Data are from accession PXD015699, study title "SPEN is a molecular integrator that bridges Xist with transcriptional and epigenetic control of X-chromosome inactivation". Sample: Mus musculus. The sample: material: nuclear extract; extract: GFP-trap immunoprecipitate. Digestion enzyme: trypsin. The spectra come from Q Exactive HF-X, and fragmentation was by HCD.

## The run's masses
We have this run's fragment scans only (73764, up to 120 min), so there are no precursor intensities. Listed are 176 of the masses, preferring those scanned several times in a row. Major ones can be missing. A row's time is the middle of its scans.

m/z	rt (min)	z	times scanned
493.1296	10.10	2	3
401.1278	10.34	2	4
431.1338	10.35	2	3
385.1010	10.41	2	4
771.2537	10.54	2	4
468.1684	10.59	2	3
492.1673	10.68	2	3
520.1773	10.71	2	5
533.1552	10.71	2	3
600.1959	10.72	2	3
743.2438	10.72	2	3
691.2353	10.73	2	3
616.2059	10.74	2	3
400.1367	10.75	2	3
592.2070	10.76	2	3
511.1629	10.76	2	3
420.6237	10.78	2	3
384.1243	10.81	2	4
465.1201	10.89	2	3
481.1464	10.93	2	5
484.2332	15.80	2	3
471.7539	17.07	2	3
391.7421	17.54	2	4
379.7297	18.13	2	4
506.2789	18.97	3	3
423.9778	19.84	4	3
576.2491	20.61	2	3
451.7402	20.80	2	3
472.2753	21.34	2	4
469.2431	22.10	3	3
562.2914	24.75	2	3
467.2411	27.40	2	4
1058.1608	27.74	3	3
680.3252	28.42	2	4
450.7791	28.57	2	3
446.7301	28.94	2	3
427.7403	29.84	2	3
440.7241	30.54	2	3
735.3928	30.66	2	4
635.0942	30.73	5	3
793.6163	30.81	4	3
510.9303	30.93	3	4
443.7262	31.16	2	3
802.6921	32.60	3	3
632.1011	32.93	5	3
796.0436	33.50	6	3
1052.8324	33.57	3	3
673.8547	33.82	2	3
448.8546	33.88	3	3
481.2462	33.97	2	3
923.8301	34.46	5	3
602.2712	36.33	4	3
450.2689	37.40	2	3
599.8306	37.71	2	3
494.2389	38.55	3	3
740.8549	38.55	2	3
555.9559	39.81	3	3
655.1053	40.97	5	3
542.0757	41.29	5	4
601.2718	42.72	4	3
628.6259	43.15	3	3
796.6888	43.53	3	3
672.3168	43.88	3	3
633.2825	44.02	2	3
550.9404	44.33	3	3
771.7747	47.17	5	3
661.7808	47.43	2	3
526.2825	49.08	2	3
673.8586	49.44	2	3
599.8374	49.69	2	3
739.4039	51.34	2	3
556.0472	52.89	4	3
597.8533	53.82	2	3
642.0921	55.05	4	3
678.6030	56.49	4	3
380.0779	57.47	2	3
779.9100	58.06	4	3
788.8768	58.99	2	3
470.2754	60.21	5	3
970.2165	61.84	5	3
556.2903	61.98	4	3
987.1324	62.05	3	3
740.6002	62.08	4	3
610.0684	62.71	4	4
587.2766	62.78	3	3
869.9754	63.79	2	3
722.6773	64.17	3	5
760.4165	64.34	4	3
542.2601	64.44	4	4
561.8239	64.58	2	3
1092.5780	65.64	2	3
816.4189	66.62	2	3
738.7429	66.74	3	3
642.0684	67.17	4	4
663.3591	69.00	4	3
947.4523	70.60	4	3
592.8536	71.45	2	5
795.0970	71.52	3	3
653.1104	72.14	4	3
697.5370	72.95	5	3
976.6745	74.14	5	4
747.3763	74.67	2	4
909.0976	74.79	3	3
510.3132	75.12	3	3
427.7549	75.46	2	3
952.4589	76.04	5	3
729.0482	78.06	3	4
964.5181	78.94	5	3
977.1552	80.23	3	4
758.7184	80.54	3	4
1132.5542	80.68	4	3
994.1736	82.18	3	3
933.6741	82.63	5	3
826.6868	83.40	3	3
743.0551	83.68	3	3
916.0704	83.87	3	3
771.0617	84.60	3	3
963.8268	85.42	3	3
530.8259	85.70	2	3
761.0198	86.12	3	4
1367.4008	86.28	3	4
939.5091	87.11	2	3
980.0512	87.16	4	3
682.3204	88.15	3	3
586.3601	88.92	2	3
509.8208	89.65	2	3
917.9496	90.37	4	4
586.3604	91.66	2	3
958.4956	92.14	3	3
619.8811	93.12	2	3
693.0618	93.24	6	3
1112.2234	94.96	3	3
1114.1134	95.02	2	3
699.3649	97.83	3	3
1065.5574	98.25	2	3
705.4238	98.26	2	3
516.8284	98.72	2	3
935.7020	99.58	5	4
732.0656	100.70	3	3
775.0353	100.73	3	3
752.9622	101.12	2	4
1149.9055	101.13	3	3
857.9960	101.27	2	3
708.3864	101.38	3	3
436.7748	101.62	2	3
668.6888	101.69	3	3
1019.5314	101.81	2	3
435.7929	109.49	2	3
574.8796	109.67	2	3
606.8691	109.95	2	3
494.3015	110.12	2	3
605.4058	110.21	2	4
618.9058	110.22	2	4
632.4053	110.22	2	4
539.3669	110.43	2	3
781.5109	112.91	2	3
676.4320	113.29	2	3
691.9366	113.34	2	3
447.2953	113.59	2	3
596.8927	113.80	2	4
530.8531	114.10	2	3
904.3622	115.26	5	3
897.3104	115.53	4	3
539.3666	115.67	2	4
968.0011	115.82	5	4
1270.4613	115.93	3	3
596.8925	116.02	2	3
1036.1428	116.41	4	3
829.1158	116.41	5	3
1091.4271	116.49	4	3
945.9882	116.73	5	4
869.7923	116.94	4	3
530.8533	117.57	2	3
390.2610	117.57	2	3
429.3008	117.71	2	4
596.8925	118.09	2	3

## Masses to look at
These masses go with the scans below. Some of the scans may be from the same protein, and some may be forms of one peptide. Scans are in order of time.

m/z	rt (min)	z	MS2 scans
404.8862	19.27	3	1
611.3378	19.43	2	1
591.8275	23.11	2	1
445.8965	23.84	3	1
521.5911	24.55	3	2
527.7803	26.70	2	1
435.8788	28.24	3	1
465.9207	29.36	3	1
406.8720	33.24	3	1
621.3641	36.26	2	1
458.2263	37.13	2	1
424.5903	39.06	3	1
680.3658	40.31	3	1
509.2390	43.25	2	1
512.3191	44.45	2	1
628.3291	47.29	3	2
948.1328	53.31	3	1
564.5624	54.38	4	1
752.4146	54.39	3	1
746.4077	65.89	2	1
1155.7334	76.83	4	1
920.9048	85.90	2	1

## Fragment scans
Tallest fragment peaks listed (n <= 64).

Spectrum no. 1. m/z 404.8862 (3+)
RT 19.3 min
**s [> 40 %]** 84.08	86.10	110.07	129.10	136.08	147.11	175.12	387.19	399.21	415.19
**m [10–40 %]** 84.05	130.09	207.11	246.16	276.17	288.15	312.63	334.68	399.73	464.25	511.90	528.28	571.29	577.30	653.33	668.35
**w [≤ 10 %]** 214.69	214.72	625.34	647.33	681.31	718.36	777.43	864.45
Peak labels:
Imm-E-H2O 84.05
Imm-L/I 86.10
y1 175.12
y2 246.16
y6-NH3++ 334.68
parent-NH3+++ 399.21
y7++ 399.73
b3 415.19
y8++ 464.25
b4 528.28
y5-NH3 571.29
y6-NH3 668.35
Sequences that fit:
* REEIPGREAR: 0.99

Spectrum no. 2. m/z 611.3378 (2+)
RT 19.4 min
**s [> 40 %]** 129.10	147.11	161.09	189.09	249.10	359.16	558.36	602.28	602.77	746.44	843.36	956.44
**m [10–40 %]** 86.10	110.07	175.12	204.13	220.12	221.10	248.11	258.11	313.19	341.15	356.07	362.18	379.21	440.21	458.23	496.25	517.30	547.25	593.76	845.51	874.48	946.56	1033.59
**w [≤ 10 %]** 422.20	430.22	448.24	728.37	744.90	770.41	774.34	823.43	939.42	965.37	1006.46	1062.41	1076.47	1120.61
Peak labels:
y1-H2O 129.10
y1 147.11
a2 161.09
b2 189.09
b3-H2O 258.11
int. PSK 313.19
b4-H2O 359.16
b5-H2O 458.23
y10++ 517.30
y5 558.36
y7 746.44
y8 845.51
y9 946.56
y10 1033.59
y11 1120.61
Sequences that fit:
* TSSTVSTPSKVK: 0.99

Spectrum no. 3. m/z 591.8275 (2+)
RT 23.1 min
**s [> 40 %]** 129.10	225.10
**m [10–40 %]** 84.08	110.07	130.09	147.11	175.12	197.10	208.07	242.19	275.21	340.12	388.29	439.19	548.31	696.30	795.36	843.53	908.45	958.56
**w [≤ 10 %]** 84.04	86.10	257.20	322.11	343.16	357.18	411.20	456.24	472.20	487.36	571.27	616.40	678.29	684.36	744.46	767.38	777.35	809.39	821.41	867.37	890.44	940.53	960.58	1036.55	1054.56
Peak labels:
Imm-E-H2O 84.04
Imm-K-NH3 84.08
Imm-L/I 86.10
Imm-H 110.07
y1-H2O 129.10
y1-NH3 130.09
y1 147.11
a2 197.10
b2 225.10
int. LK 242.19
y2-H2O 257.20
y2 275.21
b3-H2O 322.11
b3 340.12
int. DVQ 343.16
int. VQE 357.18
y3 388.29
a4 411.20
b4 439.19
int. DVQE 472.20
y4 487.36
y9++ 548.31
y5 616.40
b6-H2O 678.29
b6 696.30
y6 744.46
b7-H2O 777.35
b7 795.36
y7 843.53
b8-H2O 890.44
b8 908.45
y8 958.56
b9 1036.55
Sequences that fit:
* SHDVQEVLKK: 0.99

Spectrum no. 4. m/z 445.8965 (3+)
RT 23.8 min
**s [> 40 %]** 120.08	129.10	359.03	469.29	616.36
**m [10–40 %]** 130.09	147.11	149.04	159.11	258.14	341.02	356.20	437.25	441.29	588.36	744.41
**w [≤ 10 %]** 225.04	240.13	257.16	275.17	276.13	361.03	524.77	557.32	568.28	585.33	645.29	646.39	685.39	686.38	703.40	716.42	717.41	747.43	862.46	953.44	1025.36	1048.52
Peak labels:
y1-H2O 129.10
y1-NH3 130.09
y1 147.11
y9++ 524.77
y10++ 568.28
y5 646.39
y6 747.43
y7 862.46
y9 1048.52
Sequences that fit:
* LSSGEDTTELRK: 0.90

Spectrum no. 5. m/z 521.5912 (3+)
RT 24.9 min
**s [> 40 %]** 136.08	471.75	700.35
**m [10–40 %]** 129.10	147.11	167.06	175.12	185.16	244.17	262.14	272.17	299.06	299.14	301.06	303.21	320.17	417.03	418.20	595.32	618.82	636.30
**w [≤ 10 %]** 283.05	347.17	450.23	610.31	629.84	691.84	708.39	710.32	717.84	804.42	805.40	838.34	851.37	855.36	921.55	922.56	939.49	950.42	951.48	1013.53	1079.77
Peak labels:
y1-H2O 129.10
Imm-Y 136.08
y1 147.11
a2 299.14
y4 595.32
y9-NH3++ 610.31
y9++ 618.82
y10-NH3++ 691.84
y10++ 700.35
y5 708.39
b6-NH3 838.34
b6 855.36
b7-H2O 950.42
y7 951.48
Sequences that fit:
* YYERNELYREK: 0.99

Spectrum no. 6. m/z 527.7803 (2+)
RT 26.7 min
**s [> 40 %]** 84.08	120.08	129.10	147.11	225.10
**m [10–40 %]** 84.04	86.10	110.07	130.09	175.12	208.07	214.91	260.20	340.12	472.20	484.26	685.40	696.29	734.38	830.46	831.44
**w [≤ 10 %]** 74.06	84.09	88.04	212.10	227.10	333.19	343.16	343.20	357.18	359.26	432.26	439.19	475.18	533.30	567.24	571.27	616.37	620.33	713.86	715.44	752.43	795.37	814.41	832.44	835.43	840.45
Compared with scan 3, this peptide measures about 128.09 Da lighter. Shared peaks include scan 3's b2, b3, b4, b6, b7 and y1. Moved by the same mass: that scan's y3 to 260.20 (y2 here), y4 to 359.26 (y3 here), y6 to 616.37 (y5 here), y7 to 715.44 (y6 here), y8 to 830.46 (y7 here).
Peak labels:
Imm-E-H2O 84.04
Imm-K-NH3 84.08
Imm-L/I 86.10
Imm-D 88.04
Imm-H 110.07
y1-H2O 129.10
y1-NH3 130.09
y1 147.11
b2 225.10
y2 260.20
b3 340.12
int. DVQ 343.16
int. VQE 357.18
y3 359.26
b4 439.19
int. DVQE 472.20
y8++ 484.26
y5 616.37
b6 696.29
y6 715.44
b7 795.37
y7 830.46
Sequences that fit:
* SHDVQEVLK: 0.99

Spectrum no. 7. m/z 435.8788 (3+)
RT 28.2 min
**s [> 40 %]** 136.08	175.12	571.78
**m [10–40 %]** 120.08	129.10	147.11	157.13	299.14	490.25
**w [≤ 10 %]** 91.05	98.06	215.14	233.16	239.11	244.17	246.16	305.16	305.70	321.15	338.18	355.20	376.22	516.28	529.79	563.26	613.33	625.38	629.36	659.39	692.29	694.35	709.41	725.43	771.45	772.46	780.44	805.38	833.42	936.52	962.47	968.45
Against scan 5, the neutral mass is about 257.14 Da lighter. Shifted by that mass, divided by the ion's charge: scan 5's y4 to 338.18 (y2 here), y7 to 694.35 (y5 here), y9++ to 490.25 (y7++ here), y10++ to 571.78 (y8++ here).
Peak labels:
Imm-Y 136.08
y1 175.12
a2 299.14
y2-NH3 321.15
y2 338.18
y7++ 490.25
int. YERN 563.26
y8++ 571.78
y5 694.35
y6-NH3 833.42
y7-NH3 962.47
b7 968.45
Sequences that fit:
* YYERNELYR: 0.99

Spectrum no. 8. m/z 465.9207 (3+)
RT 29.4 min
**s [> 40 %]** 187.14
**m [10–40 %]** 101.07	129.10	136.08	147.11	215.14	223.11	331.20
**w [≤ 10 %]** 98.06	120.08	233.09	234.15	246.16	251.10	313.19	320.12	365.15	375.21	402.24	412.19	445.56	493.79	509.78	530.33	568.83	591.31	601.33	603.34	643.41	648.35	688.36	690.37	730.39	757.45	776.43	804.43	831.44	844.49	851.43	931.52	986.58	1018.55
Peak labels:
y1-H2O 129.10
Imm-Y 136.08
y1 147.11
a2 187.14
b2 215.14
int. YS-CO 223.11
int. YS-H2O 233.09
y2 234.15
int. YS 251.10
y3-H2O 313.19
y3 331.20
y4 402.24
y10++ 509.78
y5 530.33
y11++ 591.31
y6 643.41
y7 757.45
y8 844.49
y9 931.52
y10 1018.55
Sequences that fit:
* TIYSSSNLKAPSK: 0.99

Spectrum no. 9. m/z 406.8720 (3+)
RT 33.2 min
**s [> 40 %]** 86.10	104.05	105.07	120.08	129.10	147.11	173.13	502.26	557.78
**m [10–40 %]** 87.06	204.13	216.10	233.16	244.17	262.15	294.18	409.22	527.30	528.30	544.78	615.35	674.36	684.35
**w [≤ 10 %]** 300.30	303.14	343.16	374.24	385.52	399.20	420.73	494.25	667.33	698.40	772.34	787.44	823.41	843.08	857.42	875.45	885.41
Peak labels:
Imm-F 120.08
b2 216.10
y2 262.15
y3 409.22
y6++ 420.73
y7++ 502.26
y8-NH3++ 557.78
y5 684.35
Sequences that fit:
* SQYRQFFSR: 0.99

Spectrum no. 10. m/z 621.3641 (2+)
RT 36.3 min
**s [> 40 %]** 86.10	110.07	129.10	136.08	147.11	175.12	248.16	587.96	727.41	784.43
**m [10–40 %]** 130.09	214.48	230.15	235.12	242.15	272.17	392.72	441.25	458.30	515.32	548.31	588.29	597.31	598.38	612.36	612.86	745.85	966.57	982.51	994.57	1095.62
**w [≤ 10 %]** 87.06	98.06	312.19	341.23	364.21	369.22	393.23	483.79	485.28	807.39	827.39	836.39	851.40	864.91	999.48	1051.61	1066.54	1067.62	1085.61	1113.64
Peak labels:
Imm-L/I 86.10
y1-H2O 129.10
y1-NH3 130.09
y1 147.11
y2-H2O 230.15
y2 248.16
int. PLT 312.19
b3 341.23
b7++ 364.21
int. GPLT 369.22
b8++ 392.72
b9++ 441.25
y4 458.30
b5 485.28
y5 515.32
b11++ 548.31
parent-H2O++ 612.36
parent-NH3++ 612.86
b7 727.41
b8 784.43
a10 966.57
b10 994.57
y11-H2O 1067.62
b11 1095.62
Sequences that fit:
* RAISGLEGPLTK: 0.99

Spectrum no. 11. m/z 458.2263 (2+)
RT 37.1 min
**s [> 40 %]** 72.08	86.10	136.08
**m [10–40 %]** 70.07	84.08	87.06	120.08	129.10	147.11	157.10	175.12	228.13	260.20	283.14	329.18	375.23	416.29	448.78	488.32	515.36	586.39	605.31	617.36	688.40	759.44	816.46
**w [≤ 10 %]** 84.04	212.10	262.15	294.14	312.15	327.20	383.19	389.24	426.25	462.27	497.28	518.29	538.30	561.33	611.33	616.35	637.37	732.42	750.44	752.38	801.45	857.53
Peak labels:
Imm-E-H2O 84.04
Imm-K-NH3 84.08
Imm-L/I 86.10
Imm-F 120.08
y1-H2O 129.10
Imm-Y 136.08
y1 147.11
a2 283.14
y3 389.24
y5 605.31
y6 752.38
Sequences that fit:
* YFSELEK: 0.95

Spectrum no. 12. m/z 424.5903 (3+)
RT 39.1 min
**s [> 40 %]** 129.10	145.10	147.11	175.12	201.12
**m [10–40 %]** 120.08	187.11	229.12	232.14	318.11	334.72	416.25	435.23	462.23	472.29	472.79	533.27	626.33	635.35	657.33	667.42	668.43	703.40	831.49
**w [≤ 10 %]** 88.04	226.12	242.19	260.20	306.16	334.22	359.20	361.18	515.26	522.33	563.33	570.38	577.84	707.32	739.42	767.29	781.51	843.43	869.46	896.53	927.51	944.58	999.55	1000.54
Peak labels:
y1-H2O 129.10
y1 147.11
a2 201.12
b2 229.12
y2-H2O 242.19
y2 260.20
y7++ 416.25
y8++ 472.79
y9++ 522.33
b10++ 563.33
y10-H2O++ 577.84
y6 703.40
y7 831.49
y8 944.58
Sequences that fit:
* VEVLKEQVSIK: 0.99
Another precursor seems to contribute: GRSPLDLATEGR/3 at m/z 424.56, with y1 175.12, y2 232.14, y3 361.18, y4 462.23, y5 533.27, b6 626.33

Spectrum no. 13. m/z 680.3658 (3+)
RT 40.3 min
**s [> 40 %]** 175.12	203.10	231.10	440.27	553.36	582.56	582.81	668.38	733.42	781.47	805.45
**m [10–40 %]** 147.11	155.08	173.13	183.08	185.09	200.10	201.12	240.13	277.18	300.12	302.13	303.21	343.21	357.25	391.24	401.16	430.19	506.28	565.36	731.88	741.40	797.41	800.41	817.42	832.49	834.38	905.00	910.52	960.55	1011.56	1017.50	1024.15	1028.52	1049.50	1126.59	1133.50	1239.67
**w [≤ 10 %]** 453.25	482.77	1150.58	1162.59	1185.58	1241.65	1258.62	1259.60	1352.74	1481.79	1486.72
Peak labels:
y1 175.12
int. AQ 200.10
a2 203.10
b2 231.10
y4++ 277.18
b3 302.13
y2 303.21
y6++ 391.24
b4 430.19
y3 440.27
y8++ 506.28
y4 553.36
y5 668.38
y12++ 741.40
y6 781.47
b7 800.41
y13++ 805.45
y15++ 905.00
y7 910.52
y8 1011.56
b9 1028.52
y9 1126.59
y10 1239.67
b11 1258.62
y11 1352.74
y12 1481.79
b13 1486.72
Sequences that fit:
* TEAQKELLDTELDLHKR: 0.99

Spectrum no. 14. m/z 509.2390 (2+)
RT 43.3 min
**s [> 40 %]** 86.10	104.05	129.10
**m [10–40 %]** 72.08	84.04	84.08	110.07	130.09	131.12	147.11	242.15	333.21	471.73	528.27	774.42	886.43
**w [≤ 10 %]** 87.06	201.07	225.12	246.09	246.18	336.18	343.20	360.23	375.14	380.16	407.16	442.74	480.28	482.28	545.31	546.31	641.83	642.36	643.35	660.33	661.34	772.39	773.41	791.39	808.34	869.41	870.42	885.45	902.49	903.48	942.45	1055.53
Peak labels:
Imm-V 72.08
Imm-E-H2O 84.04
Imm-K-NH3 84.08
Imm-N 87.06
Imm-M 104.05
y1-H2O 129.10
y1-NH3 130.09
y1 147.11
b2 246.09
y2 246.18
y3 333.21
b3 375.14
int. NEY 407.16
y4 480.28
y5 643.35
y6 772.39
y7-NH3 869.41
y7 886.43
Sequences that fit:
* MNEYFSVK: 0.99

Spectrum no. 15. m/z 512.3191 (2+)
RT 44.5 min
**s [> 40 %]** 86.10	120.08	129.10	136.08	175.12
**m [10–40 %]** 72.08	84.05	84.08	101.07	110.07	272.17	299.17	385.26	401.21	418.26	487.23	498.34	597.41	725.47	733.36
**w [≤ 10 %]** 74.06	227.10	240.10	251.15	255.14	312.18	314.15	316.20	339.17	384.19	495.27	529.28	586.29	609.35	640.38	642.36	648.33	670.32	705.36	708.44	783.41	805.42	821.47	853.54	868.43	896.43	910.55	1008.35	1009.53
Peak labels:
Imm-V 72.08
Imm-Q-NH3 84.05
Imm-L/I 86.10
Imm-Q 101.07
y1 175.12
y2-NH3 255.14
y2 272.17
b3 299.17
int. GQQ 314.15
y3 385.26
y4 498.34
y5 597.41
y6-NH3 708.44
y6 725.47
y8 910.55
Sequences that fit:
* LGQQVIIPR: 0.99

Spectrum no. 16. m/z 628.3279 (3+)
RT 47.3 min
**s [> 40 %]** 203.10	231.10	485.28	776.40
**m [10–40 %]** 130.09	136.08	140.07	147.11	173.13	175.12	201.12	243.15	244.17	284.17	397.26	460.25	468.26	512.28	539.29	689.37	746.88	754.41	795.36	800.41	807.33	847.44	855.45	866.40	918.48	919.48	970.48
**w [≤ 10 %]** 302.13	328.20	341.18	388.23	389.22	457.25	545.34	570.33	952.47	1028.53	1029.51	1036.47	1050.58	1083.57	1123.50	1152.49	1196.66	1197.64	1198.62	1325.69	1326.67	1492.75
Relative to scan 13, this peptide measures about 156.11 Da lighter. The peaks in common include scan 13's b2, b3, b7 and b9. Moved by the same mass: scan 13's y5 to 512.28 (y4 here), y7 to 754.41 (y6 here), y8 to 855.45 (y7 here), y9 to 970.48 (y8 here), y10 to 1083.57 (y9 here).
Peak labels:
y1-NH3 130.09
y1 147.11
a2 203.10
b2 231.10
y2 284.17
b3 302.13
int. AQK 328.20
y3 397.26
y4 512.28
y6 754.41
b7 800.41
y7 855.45
y8-H2O 952.47
y8 970.48
b9 1028.53
y9 1083.57
y10 1196.66
y11 1325.69
Sequences that fit:
* TEAQKELLDTELDLHK: 0.99

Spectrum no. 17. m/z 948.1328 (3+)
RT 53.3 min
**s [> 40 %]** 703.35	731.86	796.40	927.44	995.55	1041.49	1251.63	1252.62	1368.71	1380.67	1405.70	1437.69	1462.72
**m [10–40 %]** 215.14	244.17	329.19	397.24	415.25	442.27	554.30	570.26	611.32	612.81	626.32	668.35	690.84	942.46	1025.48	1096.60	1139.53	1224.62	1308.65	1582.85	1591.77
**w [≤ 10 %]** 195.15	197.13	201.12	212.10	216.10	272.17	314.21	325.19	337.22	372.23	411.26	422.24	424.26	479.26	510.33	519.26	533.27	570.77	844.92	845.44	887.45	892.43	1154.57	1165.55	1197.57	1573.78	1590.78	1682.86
Peak labels:
b3 212.10
int. TGG 216.10
y2 272.17
int. PIN 325.19
y3 329.19
int. PGPIN 479.26
y5 554.30
b13++ 570.26
y6 611.32
y13++ 626.32
y7 668.35
b15++ 690.84
y15++ 703.35
y16++ 731.86
y9 796.40
b19++ 844.92
y10 927.44
parent-NH3+++ 942.46
b11 1025.48
y11 1041.49
b13 1139.53
y12 1154.57
y13 1251.63
b14 1252.62
y14 1308.65
b15 1380.67
y15 1405.70
b16 1437.69
y16 1462.72
y17 1590.78
b18 1591.77
Sequences that fit:
* GPGPSSRGPMTGGIQGPGPINMGAGGPQGPR: 0.99
Another precursor seems to contribute: TLVTLGSQTPVQTQPTPK/2 at m/z 948.53, with b2 215.14, y2 244.17, b3 314.21, b4 415.25, y4 442.27, y9 995.55, y10 1096.60, y13 1368.71, y15 1582.85

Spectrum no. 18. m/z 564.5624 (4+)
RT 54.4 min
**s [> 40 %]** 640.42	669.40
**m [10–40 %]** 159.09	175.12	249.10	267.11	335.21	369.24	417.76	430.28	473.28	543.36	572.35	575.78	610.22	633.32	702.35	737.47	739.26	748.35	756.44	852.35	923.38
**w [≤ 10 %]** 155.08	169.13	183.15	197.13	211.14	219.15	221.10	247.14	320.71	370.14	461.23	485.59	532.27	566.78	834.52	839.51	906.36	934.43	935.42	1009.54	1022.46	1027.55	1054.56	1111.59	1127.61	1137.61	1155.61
Peak labels:
y1 175.12
b2-H2O 249.10
b2 267.11
y6++ 320.71
y7++ 369.24
y8++ 417.76
y4 430.28
y5 543.36
b11-H2O++ 566.78
b11++ 575.78
y6 640.42
b14-H2O++ 702.35
y7 737.47
y8 834.52
Sequences that fit:
* EHGAAASERLQLGTPPPLLAAR: 0.90
Another precursor seems to contribute: DHDNQEIAVPVANLR/3 at m/z 564.29, with y4 473.28, y5 572.35, b5 610.22, y6 669.40, b6 739.26, y8 839.51, b7 852.35, b8 923.38, b9 1022.46

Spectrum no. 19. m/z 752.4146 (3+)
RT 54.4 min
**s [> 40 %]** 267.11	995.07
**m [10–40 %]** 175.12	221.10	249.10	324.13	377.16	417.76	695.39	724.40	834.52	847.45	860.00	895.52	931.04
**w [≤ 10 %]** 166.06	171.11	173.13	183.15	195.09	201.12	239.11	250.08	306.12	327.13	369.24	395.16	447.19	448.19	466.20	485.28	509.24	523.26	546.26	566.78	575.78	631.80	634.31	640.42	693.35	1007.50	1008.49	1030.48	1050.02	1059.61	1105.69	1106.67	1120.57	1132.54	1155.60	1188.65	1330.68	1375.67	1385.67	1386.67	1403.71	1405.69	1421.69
The same neutral mass as scan 18, at another charge and at about the same time. The peaks in common include that scan's b2, b11++, y1, y6, y7++, y8 and y8++.
Peak labels:
int. LG 171.11
y1 175.12
int. HG 195.09
a2 239.11
b2-H2O 249.10
b2 267.11
b3-H2O 306.12
b3 324.13
y7++ 369.24
b8++ 377.16
b4 395.16
y8++ 417.76
b5-H2O 448.19
b5 466.20
b11-H2O++ 566.78
b11++ 575.78
y6 640.42
y8 834.52
y16++ 860.00
y17++ 895.52
y18++ 931.04
y20++ 995.07
y11 1105.69
b11-H2O 1132.54
b14-H2O 1403.71
b14 1421.69
Sequences that fit:
* EHGAAASERLQLGTPPPLLAAR: 0.99

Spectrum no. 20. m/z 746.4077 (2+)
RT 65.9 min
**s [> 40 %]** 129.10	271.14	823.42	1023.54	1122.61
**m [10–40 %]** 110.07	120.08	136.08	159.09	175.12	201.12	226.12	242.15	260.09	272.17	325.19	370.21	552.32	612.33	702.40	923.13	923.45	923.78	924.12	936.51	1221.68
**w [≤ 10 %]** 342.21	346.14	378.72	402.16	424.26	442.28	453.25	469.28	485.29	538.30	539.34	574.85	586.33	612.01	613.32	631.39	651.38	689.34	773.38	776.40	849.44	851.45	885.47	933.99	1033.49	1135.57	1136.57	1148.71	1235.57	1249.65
Peak labels:
Imm-W 159.09
y1 175.12
int. SL 201.12
b3 271.14
y2 272.17
int. LPN 325.19
a4 342.21
b4 370.21
b5 469.28
b6-H2O 538.30
y5 612.33
b7-H2O 651.38
y7 823.42
y8 936.51
y9 1023.54
y10 1122.61
y11 1221.68
Sequences that fit:
* AAQVVSLPNPGWPR: 0.99

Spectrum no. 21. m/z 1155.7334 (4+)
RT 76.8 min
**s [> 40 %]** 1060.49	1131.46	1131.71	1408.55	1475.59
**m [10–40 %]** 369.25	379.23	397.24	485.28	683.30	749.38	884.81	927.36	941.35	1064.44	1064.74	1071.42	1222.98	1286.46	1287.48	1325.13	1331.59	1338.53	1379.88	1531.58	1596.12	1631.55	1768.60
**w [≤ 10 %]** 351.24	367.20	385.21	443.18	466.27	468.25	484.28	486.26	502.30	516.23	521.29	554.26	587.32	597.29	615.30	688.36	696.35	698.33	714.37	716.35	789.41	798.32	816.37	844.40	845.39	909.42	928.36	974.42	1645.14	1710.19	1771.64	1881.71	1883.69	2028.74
Peak labels:
a4 369.25
b4-H2O 379.23
int. PSIS 385.21
b4 397.24
b5-H2O 466.27
b5 484.28
y4 554.26
int. PSISTE 615.30
y5 683.30
b7-H2O 696.35
b7 714.37
y6 798.32
b15++ 844.40
y14++ 884.81
y7 927.36
y15++ 941.35
y17++ 1071.42
y20++ 1222.98
y10 1286.46
y21++ 1287.48
b12 1331.59
y35+++ 1408.55
y25++ 1531.58
y13 1631.55
y27++ 1645.14
y14 1768.60
y15 1881.71
y16 2028.74
Sequences that fit:
* VPSISTETEEEEVKEEETETSDLFLHDDDDEDEDEYESR: 0.90

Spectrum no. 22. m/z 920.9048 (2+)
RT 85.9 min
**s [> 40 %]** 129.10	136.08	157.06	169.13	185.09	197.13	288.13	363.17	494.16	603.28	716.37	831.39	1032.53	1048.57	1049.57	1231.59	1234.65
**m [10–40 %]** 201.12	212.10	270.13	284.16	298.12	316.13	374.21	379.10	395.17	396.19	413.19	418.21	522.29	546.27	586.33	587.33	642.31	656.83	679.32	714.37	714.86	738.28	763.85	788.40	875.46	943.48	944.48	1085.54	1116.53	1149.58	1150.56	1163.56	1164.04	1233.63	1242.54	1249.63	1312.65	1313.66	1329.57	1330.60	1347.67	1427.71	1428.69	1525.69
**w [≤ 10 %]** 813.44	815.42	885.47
Peak labels:
y2-H3PO4 185.09
int. PVS 284.16
a2 288.13
b2-H2O 298.12
b2 316.13
y3-H2O 379.10
b3-H2O 395.17
y4-H3PO4 396.19
b3 413.19
y4 494.16
y13-H3PO4++ 714.37
y6 738.28
b9-H2O 1085.54
y11-H3PO4 1231.59
y10 1242.54
y11 1329.57
b11-NH3 1330.60
b11 1347.67
y13-H3PO4 1427.71
y13 1525.69
Sequences that fit:
* EWPVSSFNRPFPNS[+79.9663]P: 0.90

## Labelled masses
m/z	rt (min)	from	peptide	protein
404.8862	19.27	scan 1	REEIPGREAR	Txlng
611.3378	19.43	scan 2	TSSTVSTPSKVK	Rbm27
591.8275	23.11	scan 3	SHDVQEVLKK	Rbm27
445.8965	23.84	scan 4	LSSGEDTTELRK	Rbm27
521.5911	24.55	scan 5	YYERNELYREK	Rbm27
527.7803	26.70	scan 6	SHDVQEVLK	Rbm27
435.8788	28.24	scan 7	YYERNELYR	Rbm27
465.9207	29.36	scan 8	TIYSSSNLKAPSK	Rbm27
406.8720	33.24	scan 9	SQYRQFFSR	Rbm27
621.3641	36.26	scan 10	RAISGLEGPLTK	Rbm27
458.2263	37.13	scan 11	YFSELEK	Msantd3
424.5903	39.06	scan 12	VEVLKEQVSIK	Txlng
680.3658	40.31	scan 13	TEAQKELLDTELDLHKR	Rbm27
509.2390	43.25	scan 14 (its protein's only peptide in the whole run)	MNEYFSVK	Arl14epl (rests on one peptide)
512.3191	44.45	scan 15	LGQQVIIPR	Usp37
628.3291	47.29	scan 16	TEAQKELLDTELDLHK	Rbm27
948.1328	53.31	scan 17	GPGPSSRGPMTGGIQGPGPINMGAGGPQGPR	Cstf2t
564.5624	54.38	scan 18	EHGAAASERLQLGTPPPLLAAR	Rbm27
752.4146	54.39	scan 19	EHGAAASERLQLGTPPPLLAAR	Rbm27
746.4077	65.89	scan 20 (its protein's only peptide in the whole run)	AAQVVSLPNPGWPR	Gtf3c2 (rests on one peptide)
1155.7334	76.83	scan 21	VPSISTETEEEEVKEEETETSDLFLHDDDDEDEDEYESR	Rbm27
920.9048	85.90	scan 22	EWPVSSFNRPFPNS[+79.9663]P	Msantd3

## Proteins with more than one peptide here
- Scans 1 and 12: 2 peptides of Gamma-taxilin (Txlng, Q8BHN1). These scans cover residues 106-115 and 452-462 of its 524 residues.
- Scans 2, 3, 4, 5, 6, 7, 8, 9, 10, 13, 16, 18, 19 and 21: 13 peptides of RNA-binding protein 27 (Rbm27, Q5SFM8). These scans cover residues 149-159, 434-455, 502-510, 563-574, 788-800, 807-816, 883-894, 897-925 and 1018-1056 of its 1060 residues.
- Scans 11 and 22: 2 peptides of Myb/SANT-like DNA-binding domain-containing protein 3 (Msantd3, Q9CR78). These scans cover residues 12-18 and 261-275 of its 275 residues.